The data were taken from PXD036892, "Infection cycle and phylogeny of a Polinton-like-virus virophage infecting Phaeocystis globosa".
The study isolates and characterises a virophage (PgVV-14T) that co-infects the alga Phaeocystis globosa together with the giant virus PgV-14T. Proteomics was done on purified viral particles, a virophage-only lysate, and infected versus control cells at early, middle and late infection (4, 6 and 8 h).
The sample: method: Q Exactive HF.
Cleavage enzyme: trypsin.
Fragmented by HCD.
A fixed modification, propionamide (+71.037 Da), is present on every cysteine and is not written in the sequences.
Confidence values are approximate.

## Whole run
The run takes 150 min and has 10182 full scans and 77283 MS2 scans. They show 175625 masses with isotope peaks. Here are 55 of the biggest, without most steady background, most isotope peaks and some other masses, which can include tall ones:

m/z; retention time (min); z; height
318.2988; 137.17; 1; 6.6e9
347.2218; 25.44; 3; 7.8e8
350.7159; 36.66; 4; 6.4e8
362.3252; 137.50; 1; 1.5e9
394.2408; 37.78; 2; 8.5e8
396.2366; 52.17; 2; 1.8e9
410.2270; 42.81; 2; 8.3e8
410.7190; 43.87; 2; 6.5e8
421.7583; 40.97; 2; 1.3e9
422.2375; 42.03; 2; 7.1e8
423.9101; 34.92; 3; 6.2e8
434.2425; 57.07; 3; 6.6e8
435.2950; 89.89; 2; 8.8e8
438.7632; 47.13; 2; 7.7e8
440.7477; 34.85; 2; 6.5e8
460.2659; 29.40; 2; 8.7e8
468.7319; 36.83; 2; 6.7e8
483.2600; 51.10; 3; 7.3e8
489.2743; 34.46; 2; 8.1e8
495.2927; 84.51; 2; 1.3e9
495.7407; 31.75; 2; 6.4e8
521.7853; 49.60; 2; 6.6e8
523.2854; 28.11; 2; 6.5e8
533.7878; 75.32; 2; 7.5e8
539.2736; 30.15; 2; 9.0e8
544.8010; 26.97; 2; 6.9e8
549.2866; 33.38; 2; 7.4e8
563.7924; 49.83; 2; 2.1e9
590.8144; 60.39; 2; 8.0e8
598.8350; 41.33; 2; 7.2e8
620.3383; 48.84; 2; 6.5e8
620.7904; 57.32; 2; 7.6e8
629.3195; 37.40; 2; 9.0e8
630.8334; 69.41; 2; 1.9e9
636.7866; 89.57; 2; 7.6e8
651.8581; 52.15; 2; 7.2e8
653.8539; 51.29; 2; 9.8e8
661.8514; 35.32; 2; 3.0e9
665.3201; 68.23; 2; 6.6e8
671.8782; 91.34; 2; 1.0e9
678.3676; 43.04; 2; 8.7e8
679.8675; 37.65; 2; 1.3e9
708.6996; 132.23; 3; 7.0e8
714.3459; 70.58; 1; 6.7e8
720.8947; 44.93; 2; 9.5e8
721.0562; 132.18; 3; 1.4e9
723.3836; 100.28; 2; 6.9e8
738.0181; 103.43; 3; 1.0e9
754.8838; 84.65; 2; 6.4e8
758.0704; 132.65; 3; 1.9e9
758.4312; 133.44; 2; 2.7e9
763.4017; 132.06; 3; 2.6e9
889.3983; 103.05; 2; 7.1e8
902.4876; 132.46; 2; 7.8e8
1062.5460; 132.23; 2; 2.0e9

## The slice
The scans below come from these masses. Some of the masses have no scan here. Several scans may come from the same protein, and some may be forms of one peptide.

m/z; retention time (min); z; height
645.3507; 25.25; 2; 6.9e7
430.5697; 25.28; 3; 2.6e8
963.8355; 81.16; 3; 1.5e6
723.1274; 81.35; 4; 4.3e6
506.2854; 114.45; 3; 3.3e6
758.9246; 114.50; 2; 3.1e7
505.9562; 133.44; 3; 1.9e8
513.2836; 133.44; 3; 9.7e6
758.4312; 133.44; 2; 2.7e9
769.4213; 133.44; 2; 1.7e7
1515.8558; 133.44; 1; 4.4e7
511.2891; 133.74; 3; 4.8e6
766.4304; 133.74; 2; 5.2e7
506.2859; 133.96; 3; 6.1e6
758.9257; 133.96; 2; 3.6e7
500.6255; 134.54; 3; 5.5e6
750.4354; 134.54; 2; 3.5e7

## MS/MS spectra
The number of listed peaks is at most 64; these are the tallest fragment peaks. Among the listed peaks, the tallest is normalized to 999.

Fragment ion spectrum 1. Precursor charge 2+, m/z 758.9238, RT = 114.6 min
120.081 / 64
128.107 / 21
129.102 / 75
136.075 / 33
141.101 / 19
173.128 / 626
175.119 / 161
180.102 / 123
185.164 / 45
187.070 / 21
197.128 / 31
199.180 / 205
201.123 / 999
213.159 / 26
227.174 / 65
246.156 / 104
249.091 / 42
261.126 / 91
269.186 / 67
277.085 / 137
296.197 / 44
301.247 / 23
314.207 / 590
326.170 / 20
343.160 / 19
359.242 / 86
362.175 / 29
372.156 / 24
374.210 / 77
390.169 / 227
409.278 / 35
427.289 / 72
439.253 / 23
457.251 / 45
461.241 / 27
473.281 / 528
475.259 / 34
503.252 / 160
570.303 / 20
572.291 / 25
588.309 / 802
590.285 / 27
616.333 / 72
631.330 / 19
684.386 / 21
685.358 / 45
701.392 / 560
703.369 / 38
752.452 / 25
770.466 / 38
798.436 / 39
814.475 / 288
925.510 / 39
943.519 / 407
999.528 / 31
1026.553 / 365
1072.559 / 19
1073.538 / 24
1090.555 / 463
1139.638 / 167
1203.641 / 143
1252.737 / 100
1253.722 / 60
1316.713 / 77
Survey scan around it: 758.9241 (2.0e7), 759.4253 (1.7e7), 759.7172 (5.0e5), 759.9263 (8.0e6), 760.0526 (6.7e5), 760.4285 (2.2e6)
Annotated peaks: 175.119 [y1 +R] | 246.156 [y2 +A] | 359.242 [y3 +I] | 473.281 [y4 +N] | 588.309 [y5 +N[Deamidated]] | 701.392 [y6 +I] | 814.475 [y7 +L] | 943.519 [y8 +E] | 1090.555 [y9 +M[Oxidation]] | 1203.641 [y10 +I] | 1316.713 [y11 +L] | 201.123 [b2 +TV] | 314.207 [b3 +L] | 427.289 [b4 +I] | 703.369 [b6 +M[Oxidation]E] | 925.510 [y8-H2O] | 1139.638 [y10-CH4SO] | 296.197 [b3-H2O] | 409.278 [b4-H2O] | 685.358 [b6-H2O] | 752.452 [b7-CH4SO] | 798.436 [b7-H2O] | 1026.553 [b9-H2O] | 173.128 [a2] | 185.164 [VL-CO internal] | 199.180 [LI-CO internal] | 213.159 [VL internal] | 227.174 [LI internal] | 249.091 [M[Oxidation]E-CO internal] | 261.126 [IM[Oxidation] internal] | 277.085 [M[Oxidation]E internal] | 343.160 [IN[Deamidated]N internal] | 372.156 [IM[Oxidation]E-H2O internal] | 374.210 [LIM[Oxidation] internal] | 390.169 [IM[Oxidation]E internal] | 503.252 [LIM[Oxidation]E internal]
Candidate sequences:
1. TVLIM[Oxidation]ELIN[Deamidated]NIAR	0.98

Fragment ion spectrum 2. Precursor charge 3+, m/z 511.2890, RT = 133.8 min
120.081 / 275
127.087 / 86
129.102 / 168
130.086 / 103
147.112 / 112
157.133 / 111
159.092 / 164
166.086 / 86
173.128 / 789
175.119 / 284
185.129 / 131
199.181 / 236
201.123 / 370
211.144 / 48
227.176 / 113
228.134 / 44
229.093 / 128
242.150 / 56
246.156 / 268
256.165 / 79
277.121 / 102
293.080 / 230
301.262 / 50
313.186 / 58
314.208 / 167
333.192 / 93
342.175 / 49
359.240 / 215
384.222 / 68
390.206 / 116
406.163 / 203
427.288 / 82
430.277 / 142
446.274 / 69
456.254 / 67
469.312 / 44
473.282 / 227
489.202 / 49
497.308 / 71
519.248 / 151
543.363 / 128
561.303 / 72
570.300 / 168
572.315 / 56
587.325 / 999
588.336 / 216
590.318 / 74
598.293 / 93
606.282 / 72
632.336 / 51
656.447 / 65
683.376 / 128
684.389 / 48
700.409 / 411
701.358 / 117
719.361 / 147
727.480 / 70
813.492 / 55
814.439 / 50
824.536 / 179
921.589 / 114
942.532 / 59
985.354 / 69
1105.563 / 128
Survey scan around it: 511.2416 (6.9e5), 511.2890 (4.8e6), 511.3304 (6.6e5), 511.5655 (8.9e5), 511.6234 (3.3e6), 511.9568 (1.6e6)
Compared with scan 1, this peptide measures about 15.01 Da heavier. The peaks in common include that scan's b2, b3, b4, y1, y2, y3 and y4. Shifted by that mass: scan 1's y9 to 1105.563.
Annotated peaks: 175.119 [y1 +R] | 246.156 [y2 +A] | 359.240 [y3 +I] | 473.282 [y4 +N] | 587.325 [y5 +N] | 700.409 [y6 +I] | 813.492 [y7 +L] | 942.532 [y8 +E] | 1105.563 [y9 +M[Dioxidation]] | 201.123 [b2 +TV] | 314.208 [b3 +L] | 427.288 [b4 +I] | 590.318 [b5 +M[Dioxidation]] | 719.361 [b6 +E] | 456.254 [y4-NH3] | 570.300 [y5-NH3] | 683.376 [y6-NH3] | 572.315 [b5-H2O] | 701.358 [b6-H2O] | 814.439 [b7-H2O] | 173.128 [a2] | 157.133 [IA-CO internal] | 185.129 [IA internal] | 199.181 [LI-CO internal] | 227.176 [LI internal] | 228.134 [IN internal] | 229.093 [NN internal] | 277.121 [IM[Dioxidation] internal] | 293.080 [M[Dioxidation]E internal] | 342.175 [INN internal] | 390.206 [LIM[Dioxidation] internal] | 406.163 [IM[Dioxidation]E internal] | 519.248 [LIM[Dioxidation]E internal]
Candidate sequences:
1. TVLIM[Dioxidation]ELINNIAR	0.90

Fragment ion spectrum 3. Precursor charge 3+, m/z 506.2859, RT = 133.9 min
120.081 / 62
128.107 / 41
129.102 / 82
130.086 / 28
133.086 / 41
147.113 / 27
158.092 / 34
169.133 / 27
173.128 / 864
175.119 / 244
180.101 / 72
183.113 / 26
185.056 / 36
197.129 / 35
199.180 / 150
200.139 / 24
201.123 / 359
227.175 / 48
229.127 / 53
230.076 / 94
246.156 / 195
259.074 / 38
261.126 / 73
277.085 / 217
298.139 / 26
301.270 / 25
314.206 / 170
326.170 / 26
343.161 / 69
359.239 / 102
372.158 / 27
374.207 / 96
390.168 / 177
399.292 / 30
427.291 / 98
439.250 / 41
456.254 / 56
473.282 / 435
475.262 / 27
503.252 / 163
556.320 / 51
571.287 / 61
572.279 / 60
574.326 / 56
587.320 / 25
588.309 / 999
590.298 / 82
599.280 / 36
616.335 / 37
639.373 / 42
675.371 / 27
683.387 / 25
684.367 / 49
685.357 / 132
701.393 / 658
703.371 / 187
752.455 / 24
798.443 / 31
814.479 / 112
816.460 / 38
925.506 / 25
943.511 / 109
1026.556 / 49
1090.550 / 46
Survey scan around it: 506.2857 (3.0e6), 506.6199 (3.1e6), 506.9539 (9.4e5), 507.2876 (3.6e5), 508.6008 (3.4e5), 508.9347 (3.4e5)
The same neutral mass as scan 1, at another charge, but 19 min later. Recurring here: scan 1's y2, y3, y4, y5, y6, y7, y8 and y9.
Annotated peaks: 175.119 [y1 +R] | 246.156 [y2 +A] | 359.239 [y3 +I] | 473.282 [y4 +N] | 588.309 [y5 +N[Deamidated]] | 701.393 [y6 +I] | 814.479 [y7 +L] | 943.511 [y8 +E] | 1090.550 [y9 +M[Oxidation]] | 201.123 [b2 +TV] | 314.206 [b3 +L] | 427.291 [b4 +I] | 574.326 [b5 +M[Oxidation]] | 703.371 [b6 +E] | 816.460 [b7 +L] | 158.092 [y1-NH3] | 229.127 [y2-NH3] | 456.254 [y4-NH3] | 571.287 [y5-NH3] | 684.367 [y6-NH3] | 925.506 [y8-H2O] | 183.113 [b2-H2O] | 556.320 [b5-H2O] | 639.373 [b6-CH4SO] | 685.357 [b6-H2O] | 752.455 [b7-CH4SO] | 798.443 [b7-H2O] | 1026.556 [b9-H2O] | 173.128 [a2] | 675.371 [a6] | 199.180 [LI-CO internal] | 227.175 [LI internal] | 230.076 [N[Deamidated]N internal] | 259.074 [M[Oxidation]E-H2O internal] | 261.126 [IM[Oxidation] internal] | 277.085 [M[Oxidation]E internal] | 343.161 [IN[Deamidated]N internal] | 372.158 [IM[Oxidation]E-H2O internal] | 374.207 [LIM[Oxidation] internal] | 390.168 [IM[Oxidation]E internal] | 503.252 [LIM[Oxidation]E internal]
Candidate sequences:
1. TVLIM[Oxidation]ELIN[Deamidated]NIAR	0.99

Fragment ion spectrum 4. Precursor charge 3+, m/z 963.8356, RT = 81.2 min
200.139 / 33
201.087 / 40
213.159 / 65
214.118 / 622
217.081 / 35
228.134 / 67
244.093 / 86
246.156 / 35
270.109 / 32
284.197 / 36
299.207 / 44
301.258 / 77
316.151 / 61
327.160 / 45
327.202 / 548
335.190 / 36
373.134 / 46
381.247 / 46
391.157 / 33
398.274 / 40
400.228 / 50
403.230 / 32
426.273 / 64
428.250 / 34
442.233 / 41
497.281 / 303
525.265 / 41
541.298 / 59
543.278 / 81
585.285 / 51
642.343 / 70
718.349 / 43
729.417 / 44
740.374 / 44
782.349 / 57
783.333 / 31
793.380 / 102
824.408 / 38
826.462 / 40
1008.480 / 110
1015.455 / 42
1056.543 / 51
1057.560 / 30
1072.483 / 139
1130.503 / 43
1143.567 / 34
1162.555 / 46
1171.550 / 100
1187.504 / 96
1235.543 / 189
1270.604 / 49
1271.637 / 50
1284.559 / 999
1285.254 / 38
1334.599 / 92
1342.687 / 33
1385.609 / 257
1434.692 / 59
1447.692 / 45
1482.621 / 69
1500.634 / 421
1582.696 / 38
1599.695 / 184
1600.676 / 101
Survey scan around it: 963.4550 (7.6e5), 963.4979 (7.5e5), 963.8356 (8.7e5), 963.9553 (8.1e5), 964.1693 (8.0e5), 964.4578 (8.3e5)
Annotated peaks: 246.156 [y2 +AR] | 400.228 [y4 +PG] | 497.281 [y5 +P] | 740.374 [y7 +NE] | 1015.455 [y9 +QM[Oxidation]] | 1072.483 [y10 +G] | 1235.543 [y11 +Y] | 1334.599 [y12 +V] | 1447.692 [y13 +L] | 213.159 [b2 +VI] | 327.202 [b3 +N] | 585.285 [b5 +EE] | 826.462 [b7 +KL] | 1056.543 [b9 +TE] | 1008.480 [y10-CH4SO] | 1171.550 [y11-CH4SO] | 1270.604 [y12-CH4SO] | 299.207 [a3] | 284.197 [VAL internal] | 373.134 [NEE internal]
Candidate sequences:
1. VINEEKLTESKVALVYGQM[Oxidation]NEPPGAR at M+1	0.99

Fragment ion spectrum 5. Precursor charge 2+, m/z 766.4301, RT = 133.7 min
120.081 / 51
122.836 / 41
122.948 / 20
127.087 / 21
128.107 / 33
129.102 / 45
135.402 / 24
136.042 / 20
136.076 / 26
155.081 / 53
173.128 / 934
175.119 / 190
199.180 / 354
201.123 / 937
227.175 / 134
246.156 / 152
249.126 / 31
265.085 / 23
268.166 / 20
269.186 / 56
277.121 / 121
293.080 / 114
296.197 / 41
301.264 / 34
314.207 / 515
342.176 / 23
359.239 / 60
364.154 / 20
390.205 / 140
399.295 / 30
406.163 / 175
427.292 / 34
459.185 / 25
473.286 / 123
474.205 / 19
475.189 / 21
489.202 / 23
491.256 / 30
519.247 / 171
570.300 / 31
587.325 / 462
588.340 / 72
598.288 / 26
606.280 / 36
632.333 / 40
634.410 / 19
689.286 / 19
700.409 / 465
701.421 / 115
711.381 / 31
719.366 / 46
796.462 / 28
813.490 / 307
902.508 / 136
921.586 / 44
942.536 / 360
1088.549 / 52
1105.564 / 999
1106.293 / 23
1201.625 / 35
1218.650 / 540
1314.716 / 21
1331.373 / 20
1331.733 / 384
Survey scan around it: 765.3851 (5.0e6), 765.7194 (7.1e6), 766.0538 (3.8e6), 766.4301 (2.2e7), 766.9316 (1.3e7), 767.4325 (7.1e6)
The same neutral mass as scan 2, in a different charge state and at about the same time. The peaks in common include that scan's y2, y3, y4, y5, y6, y7, y8 and y9.
Annotated peaks: 175.119 [y1 +R] | 246.156 [y2 +A] | 359.239 [y3 +I] | 473.286 [y4 +N] | 587.325 [y5 +N] | 700.409 [y6 +I] | 813.490 [y7 +L] | 942.536 [y8 +E] | 1105.564 [y9 +M[Dioxidation]] | 1218.650 [y10 +I] | 1331.733 [y11 +L] | 201.123 [b2 +TV] | 314.207 [b3 +L] | 427.292 [b4 +I] | 719.366 [b6 +M[Dioxidation]E] | 570.300 [y5-NH3] | 796.462 [y7-NH3] | 1201.625 [y10-NH3] | 1314.716 [y11-NH3] | 296.197 [b3-H2O] | 173.128 [a2] | 399.295 [a4] | 199.180 [LI-CO internal] | 227.175 [LI internal] | 249.126 [IM[Dioxidation]-CO internal] | 265.085 [M[Dioxidation]E-CO internal] | 277.121 [IM[Dioxidation] internal] | 293.080 [M[Dioxidation]E internal] | 342.176 [INN internal] | 390.205 [LIM[Dioxidation] internal] | 406.163 [IM[Dioxidation]E internal] | 519.247 [LIM[Dioxidation]E internal]
Candidate sequences:
1. TVLIM[Dioxidation]ELINNIAR	0.90

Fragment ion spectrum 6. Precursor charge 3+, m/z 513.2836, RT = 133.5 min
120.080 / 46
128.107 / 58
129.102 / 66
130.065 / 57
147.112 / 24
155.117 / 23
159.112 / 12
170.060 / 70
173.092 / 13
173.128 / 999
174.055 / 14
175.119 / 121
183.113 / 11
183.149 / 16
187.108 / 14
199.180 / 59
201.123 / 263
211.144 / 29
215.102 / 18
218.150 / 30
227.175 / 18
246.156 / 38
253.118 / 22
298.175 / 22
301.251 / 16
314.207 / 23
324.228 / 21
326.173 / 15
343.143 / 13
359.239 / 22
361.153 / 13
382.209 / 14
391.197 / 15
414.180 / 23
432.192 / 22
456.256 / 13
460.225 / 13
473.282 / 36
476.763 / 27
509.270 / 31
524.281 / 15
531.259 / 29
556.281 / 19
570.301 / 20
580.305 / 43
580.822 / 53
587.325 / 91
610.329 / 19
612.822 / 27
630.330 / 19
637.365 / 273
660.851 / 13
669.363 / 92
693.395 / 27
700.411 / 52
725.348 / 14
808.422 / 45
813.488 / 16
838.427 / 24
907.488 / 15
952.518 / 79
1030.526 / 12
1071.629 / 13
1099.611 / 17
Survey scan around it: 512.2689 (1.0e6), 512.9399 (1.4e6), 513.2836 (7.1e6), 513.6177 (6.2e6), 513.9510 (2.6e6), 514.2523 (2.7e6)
Compared with scan 3, this peptide measures about 20.99 Da heavier. Shared peaks include that scan's b2, b3, y1, y2, y3 and y4.
Annotated peaks: 175.119 [y1 +R] | 246.156 [y2 +A] | 359.239 [y3 +I] | 473.282 [y4 +N] | 587.325 [y5 +N] | 700.411 [y6 +I] | 813.488 [y7 +L] | 556.281 [y9++ +M[Oxidation]E[Cation:Na]] | 612.822 [y10++ +I] | 669.363 [y11++ +L] | 201.123 [b2 +TV] | 314.207 [b3 +L] | 725.348 [b6 +IM[Oxidation]E[Cation:Na]] | 838.427 [b7 +L] | 456.256 [y4-NH3] | 570.301 [y5-NH3] | 524.281 [y9-CH4SO++] | 580.822 [y10-CH4SO++] | 637.365 [y11-CH4SO++] | 660.851 [y11-NH3++] | 183.113 [b2-H2O] | 173.128 [a2] | 199.180 [LI-CO internal] | 227.175 [LI internal]
Candidate sequences:
1. TVLIM[Oxidation]ELINNIAR, carrying a sodium ion in place of a proton (+21.982 Da) at an undetermined site	0.90

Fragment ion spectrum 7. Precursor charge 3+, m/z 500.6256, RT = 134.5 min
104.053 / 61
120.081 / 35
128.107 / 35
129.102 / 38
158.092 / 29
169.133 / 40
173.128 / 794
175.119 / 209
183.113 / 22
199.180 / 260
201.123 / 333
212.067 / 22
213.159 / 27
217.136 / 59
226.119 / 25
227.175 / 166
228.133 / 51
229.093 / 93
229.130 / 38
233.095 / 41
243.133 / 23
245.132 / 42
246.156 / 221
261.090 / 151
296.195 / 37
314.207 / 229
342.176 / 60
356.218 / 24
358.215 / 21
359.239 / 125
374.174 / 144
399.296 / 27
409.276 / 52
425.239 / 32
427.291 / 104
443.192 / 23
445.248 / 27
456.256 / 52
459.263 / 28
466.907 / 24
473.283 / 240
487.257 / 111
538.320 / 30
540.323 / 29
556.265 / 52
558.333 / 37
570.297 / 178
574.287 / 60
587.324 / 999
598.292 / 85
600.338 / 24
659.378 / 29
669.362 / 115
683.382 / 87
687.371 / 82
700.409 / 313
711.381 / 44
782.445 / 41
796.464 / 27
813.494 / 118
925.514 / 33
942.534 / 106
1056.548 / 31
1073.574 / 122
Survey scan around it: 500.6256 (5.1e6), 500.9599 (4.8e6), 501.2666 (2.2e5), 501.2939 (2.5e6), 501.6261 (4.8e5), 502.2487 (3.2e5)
Against scan 2, the neutral mass is about 31.99 Da lighter. Recurring here: that scan's y1, y2, y3, y4, y5, y6, y7 and y8. Shifted by that mass: scan 2's b5 to 558.333, b6 to 687.371, y9 to 1073.574.
Annotated peaks: 175.119 [y1 +R] | 246.156 [y2 +A] | 359.239 [y3 +I] | 473.283 [y4 +N] | 587.324 [y5 +N] | 700.409 [y6 +I] | 813.494 [y7 +L] | 942.534 [y8 +E] | 1073.574 [y9 +M] | 201.123 [b2 +TV] | 314.207 [b3 +L] | 427.291 [b4 +I] | 558.333 [b5 +M] | 687.371 [b6 +E] | 158.092 [y1-NH3] | 229.130 [y2-NH3] | 456.256 [y4-NH3] | 570.297 [y5-NH3] | 683.382 [y6-NH3] | 796.464 [y7-NH3] | 925.514 [y8-NH3] | 1056.548 [y9-NH3] | 183.113 [b2-H2O] | 296.195 [b3-H2O] | 409.276 [b4-H2O] | 540.323 [b5-H2O] | 669.362 [b6-H2O] | 782.445 [b7-H2O] | 173.128 [a2] | 399.296 [a4] | 659.378 [a6] | 199.180 [LI-CO internal] | 213.159 [VL internal] | 217.136 [IM-CO internal] | 227.175 [LI internal] | 228.133 [IN internal] | 229.093 [NN internal] | 233.095 [ME-CO internal] | 243.133 [EL internal] | 245.132 [IM internal] | 261.090 [ME internal] | 342.176 [INN internal] | 356.218 [ELI internal] | 358.215 [LIM internal] | 374.174 [IME internal] | 487.257 [LIME internal] | 104.053 [M immonium]
Candidate sequences:
1. TVLIMELINNIAR	0.99

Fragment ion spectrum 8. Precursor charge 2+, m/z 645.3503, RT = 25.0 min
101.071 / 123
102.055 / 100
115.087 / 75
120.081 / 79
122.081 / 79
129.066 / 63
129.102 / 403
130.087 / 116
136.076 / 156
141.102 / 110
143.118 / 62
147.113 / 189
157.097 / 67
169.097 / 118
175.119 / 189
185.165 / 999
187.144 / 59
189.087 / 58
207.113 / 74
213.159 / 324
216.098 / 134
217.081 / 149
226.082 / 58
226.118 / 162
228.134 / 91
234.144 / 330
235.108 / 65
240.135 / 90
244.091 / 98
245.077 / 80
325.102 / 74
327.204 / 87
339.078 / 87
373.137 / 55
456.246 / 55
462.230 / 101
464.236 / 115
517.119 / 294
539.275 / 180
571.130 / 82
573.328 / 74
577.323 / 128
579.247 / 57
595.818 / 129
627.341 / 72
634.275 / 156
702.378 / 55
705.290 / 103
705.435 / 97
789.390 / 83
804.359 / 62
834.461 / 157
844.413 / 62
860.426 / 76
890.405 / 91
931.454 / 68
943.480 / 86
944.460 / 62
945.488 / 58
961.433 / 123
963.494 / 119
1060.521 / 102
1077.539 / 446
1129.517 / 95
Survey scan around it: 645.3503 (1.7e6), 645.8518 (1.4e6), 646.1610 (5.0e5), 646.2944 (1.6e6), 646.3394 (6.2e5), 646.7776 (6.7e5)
Annotated peaks: 147.113 [y1 +K] | 234.144 [y2 +S] | 464.236 [y4 +TE] | 577.323 [y5 +L] | 834.461 [y7 +EK] | 963.494 [y8 +E] | 1077.539 [y9 +N] | 539.275 [y9++] | 595.818 [y10++ +I] | 213.159 [b2 +VI] | 327.204 [b3 +N] | 456.246 [b4 +E] | 129.102 [y1-H2O] | 130.087 [y1-NH3] | 945.488 [y8-H2O] | 1060.521 [y9-NH3] | 185.165 [a2] | 189.087 [ES-CO internal] | 216.098 [NE-CO internal] | 217.081 [ES internal] | 226.082 [NE-H2O internal] | 228.134 [IN internal] | 244.091 [NE internal] | 373.137 [NEE internal] | 102.055 [E immonium]
Candidate sequences:
1. VINEEKLTESK	0.99

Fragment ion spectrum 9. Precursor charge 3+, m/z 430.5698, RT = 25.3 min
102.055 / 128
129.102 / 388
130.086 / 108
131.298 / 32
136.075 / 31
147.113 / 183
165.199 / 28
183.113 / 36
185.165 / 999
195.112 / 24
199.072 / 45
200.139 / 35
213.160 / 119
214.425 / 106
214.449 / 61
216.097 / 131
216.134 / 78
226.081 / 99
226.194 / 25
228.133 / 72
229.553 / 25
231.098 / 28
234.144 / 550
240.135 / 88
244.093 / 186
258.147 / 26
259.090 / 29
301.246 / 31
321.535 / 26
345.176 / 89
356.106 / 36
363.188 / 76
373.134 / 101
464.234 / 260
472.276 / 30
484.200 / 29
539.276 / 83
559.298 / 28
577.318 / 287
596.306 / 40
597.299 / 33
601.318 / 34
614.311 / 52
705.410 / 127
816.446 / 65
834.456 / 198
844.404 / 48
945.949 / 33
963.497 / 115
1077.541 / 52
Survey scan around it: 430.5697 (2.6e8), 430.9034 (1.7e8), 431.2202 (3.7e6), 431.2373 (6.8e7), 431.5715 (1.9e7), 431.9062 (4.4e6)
Same neutral mass as scan 8, in a different charge state and at about the same time. Recurring here: scan 8's y1, y2, y4, y5, y7, y8, y9 and y9++.
Annotated peaks: 147.113 [y1 +K] | 234.144 [y2 +S] | 363.188 [y3 +E] | 464.234 [y4 +T] | 577.318 [y5 +L] | 705.410 [y6 +K] | 834.456 [y7 +E] | 963.497 [y8 +E] | 1077.541 [y9 +N] | 539.276 [y9++] | 213.160 [b2 +VI] | 129.102 [y1-H2O] | 130.086 [y1-NH3] | 216.134 [y2-H2O] | 345.176 [y3-H2O] | 816.446 [y7-H2O] | 185.165 [a2] | 200.139 [IN-CO internal] | 216.097 [NE-CO internal] | 226.081 [NE-H2O internal] | 228.133 [IN internal] | 231.098 [TE internal] | 240.135 [EK-H2O internal] | 244.093 [NE internal] | 258.147 [EK internal] | 373.134 [NEE internal] | 472.276 [EKLT internal] | 102.055 [E immonium]
Candidate sequences:
1. VINEEKLTESK	0.99

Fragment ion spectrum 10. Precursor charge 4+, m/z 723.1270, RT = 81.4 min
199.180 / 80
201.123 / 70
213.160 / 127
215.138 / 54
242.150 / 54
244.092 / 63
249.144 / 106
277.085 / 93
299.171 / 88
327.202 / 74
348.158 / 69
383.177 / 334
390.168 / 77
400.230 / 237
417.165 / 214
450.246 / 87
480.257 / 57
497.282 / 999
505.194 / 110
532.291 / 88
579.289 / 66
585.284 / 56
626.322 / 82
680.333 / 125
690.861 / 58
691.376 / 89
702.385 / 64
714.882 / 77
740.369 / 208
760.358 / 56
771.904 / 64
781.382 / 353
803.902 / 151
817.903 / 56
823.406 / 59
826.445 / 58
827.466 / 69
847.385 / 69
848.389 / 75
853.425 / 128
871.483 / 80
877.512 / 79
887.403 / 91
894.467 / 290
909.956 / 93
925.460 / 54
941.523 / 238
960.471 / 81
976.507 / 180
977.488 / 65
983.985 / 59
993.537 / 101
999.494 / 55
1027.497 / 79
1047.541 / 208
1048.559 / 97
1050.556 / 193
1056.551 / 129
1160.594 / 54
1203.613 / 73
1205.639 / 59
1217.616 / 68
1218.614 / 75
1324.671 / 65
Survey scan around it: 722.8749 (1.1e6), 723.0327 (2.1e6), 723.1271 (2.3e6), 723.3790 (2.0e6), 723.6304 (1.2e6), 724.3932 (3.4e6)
Annotated peaks: 400.230 [y4] | 497.282 [y5 +P] | 249.144 [y5++] | 626.322 [y6 +E] | 740.369 [y7 +N] | 887.403 [y8 +M[Oxidation]] | 213.160 [b2 +VI] | 327.202 [b3 +N] | 585.284 [b5 +EE] | 1056.551 [b9] | 827.466 [b15++] | 480.257 [y5-NH3] | 823.406 [y8-CH4SO]
Candidate sequences:
1. VINEEKLTESKVALVYGQM[Oxidation]NEPPGAR at M+1	0.90

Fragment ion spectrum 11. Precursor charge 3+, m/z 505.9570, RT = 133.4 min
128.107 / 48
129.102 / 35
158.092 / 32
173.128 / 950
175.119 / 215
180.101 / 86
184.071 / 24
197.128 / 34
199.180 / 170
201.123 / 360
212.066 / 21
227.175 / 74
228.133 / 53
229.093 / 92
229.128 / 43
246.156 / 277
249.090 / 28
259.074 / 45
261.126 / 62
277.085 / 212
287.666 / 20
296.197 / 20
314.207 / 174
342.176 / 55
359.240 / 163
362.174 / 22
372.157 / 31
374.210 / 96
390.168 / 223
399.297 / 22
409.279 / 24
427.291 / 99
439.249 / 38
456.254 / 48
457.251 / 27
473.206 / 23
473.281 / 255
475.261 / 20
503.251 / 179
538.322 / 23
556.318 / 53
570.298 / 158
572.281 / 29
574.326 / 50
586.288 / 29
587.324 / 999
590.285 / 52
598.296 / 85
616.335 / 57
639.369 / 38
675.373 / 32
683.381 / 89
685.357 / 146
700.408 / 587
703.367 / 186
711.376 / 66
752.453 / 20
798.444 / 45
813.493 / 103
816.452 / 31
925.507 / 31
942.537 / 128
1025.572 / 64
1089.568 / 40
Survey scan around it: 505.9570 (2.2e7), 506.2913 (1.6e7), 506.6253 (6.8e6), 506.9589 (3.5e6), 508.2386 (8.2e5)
Compared with scan 1, the neutral mass is about 0.98 Da lighter. Recurring here: scan 1's b2, b3, b4, b6, y1, y2, y3 and y4. Moved by the same mass: scan 1's y5 to 587.324, y6 to 700.408, y7 to 813.493, y8 to 942.537, y9 to 1089.568.
Annotated peaks: 175.119 [y1 +R] | 246.156 [y2 +A] | 359.240 [y3 +I] | 473.281 [y4 +N] | 587.324 [y5 +N] | 700.408 [y6 +I] | 813.493 [y7 +L] | 942.537 [y8 +E] | 1089.568 [y9 +M[Oxidation]] | 439.249 [y11+++ +LI] | 201.123 [b2 +TV] | 314.207 [b3 +L] | 427.291 [b4 +I] | 574.326 [b5 +M[Oxidation]] | 703.367 [b6 +E] | 816.452 [b7 +L] | 158.092 [y1-NH3] | 229.128 [y2-NH3] | 456.254 [y4-NH3] | 570.298 [y5-NH3] | 683.381 [y6-NH3] | 925.507 [y8-NH3] | 296.197 [b3-H2O] | 409.279 [b4-H2O] | 556.318 [b5-H2O] | 639.369 [b6-CH4SO] | 685.357 [b6-H2O] | 752.453 [b7-CH4SO] | 798.444 [b7-H2O] | 1025.572 [b9-H2O] | 173.128 [a2] | 399.297 [a4] | 675.373 [a6] | 199.180 [LI-CO internal] | 227.175 [LI internal] | 228.133 [IN internal] | 229.093 [NN internal] | 249.090 [M[Oxidation]E-CO internal] | 259.074 [M[Oxidation]E-H2O internal] | 261.126 [IM[Oxidation] internal] | 277.085 [M[Oxidation]E internal] | 342.176 [INN internal] | 372.157 [IM[Oxidation]E-H2O internal] | 374.210 [LIM[Oxidation] internal] | 390.168 [IM[Oxidation]E internal] | 503.251 [LIM[Oxidation]E internal]
Candidate sequences:
1. TVLIM[Oxidation]ELINNIAR	0.99

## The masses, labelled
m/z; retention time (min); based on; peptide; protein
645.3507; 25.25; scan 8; VINEEKLTESK; atpB
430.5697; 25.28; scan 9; VINEEKLTESK; atpB
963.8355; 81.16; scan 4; VINEEKLTESKVALVYGQM[Oxidation]NEPPGAR at M+1; atpB
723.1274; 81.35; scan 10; VINEEKLTESKVALVYGQM[Oxidation]NEPPGAR at M+1; atpB
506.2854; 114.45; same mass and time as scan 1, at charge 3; TVLIM[Oxidation]ELIN[Deamidated]NIAR; atpB
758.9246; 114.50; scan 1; TVLIM[Oxidation]ELIN[Deamidated]NIAR; atpB
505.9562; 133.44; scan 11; TVLIM[Oxidation]ELINNIAR; atpB
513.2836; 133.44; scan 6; TVLIM[Oxidation]ELINNIAR with a sodium ion in place of a proton (+21.982 Da) (unlocalised); atpB
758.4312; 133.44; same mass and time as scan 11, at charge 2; TVLIM[Oxidation]ELINNIAR; atpB
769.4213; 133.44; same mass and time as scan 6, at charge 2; TVLIM[Oxidation]ELINNIAR + a sodium ion in place of a proton (+21.982 Da) (site open); atpB
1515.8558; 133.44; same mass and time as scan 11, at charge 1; TVLIM[Oxidation]ELINNIAR; atpB
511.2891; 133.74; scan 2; TVLIM[Dioxidation]ELINNIAR; atpB
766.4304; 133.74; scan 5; TVLIM[Dioxidation]ELINNIAR; atpB
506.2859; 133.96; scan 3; TVLIM[Oxidation]ELIN[Deamidated]NIAR; atpB
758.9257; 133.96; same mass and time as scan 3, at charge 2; TVLIM[Oxidation]ELIN[Deamidated]NIAR; atpB
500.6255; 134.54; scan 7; TVLIMELINNIAR; atpB
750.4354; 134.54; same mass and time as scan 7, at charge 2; TVLIMELINNIAR; atpB

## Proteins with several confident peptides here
- Scans 1, 2, 3, 4, 5, 6, 7, 8, 9, 10 and 11: 3 peptides of ATP synthase subunit beta, chloroplastic (atpB, R9ZU48, Phaeocystis globosa). These scans cover residues 162-174 and 204-229 of its 474 residues.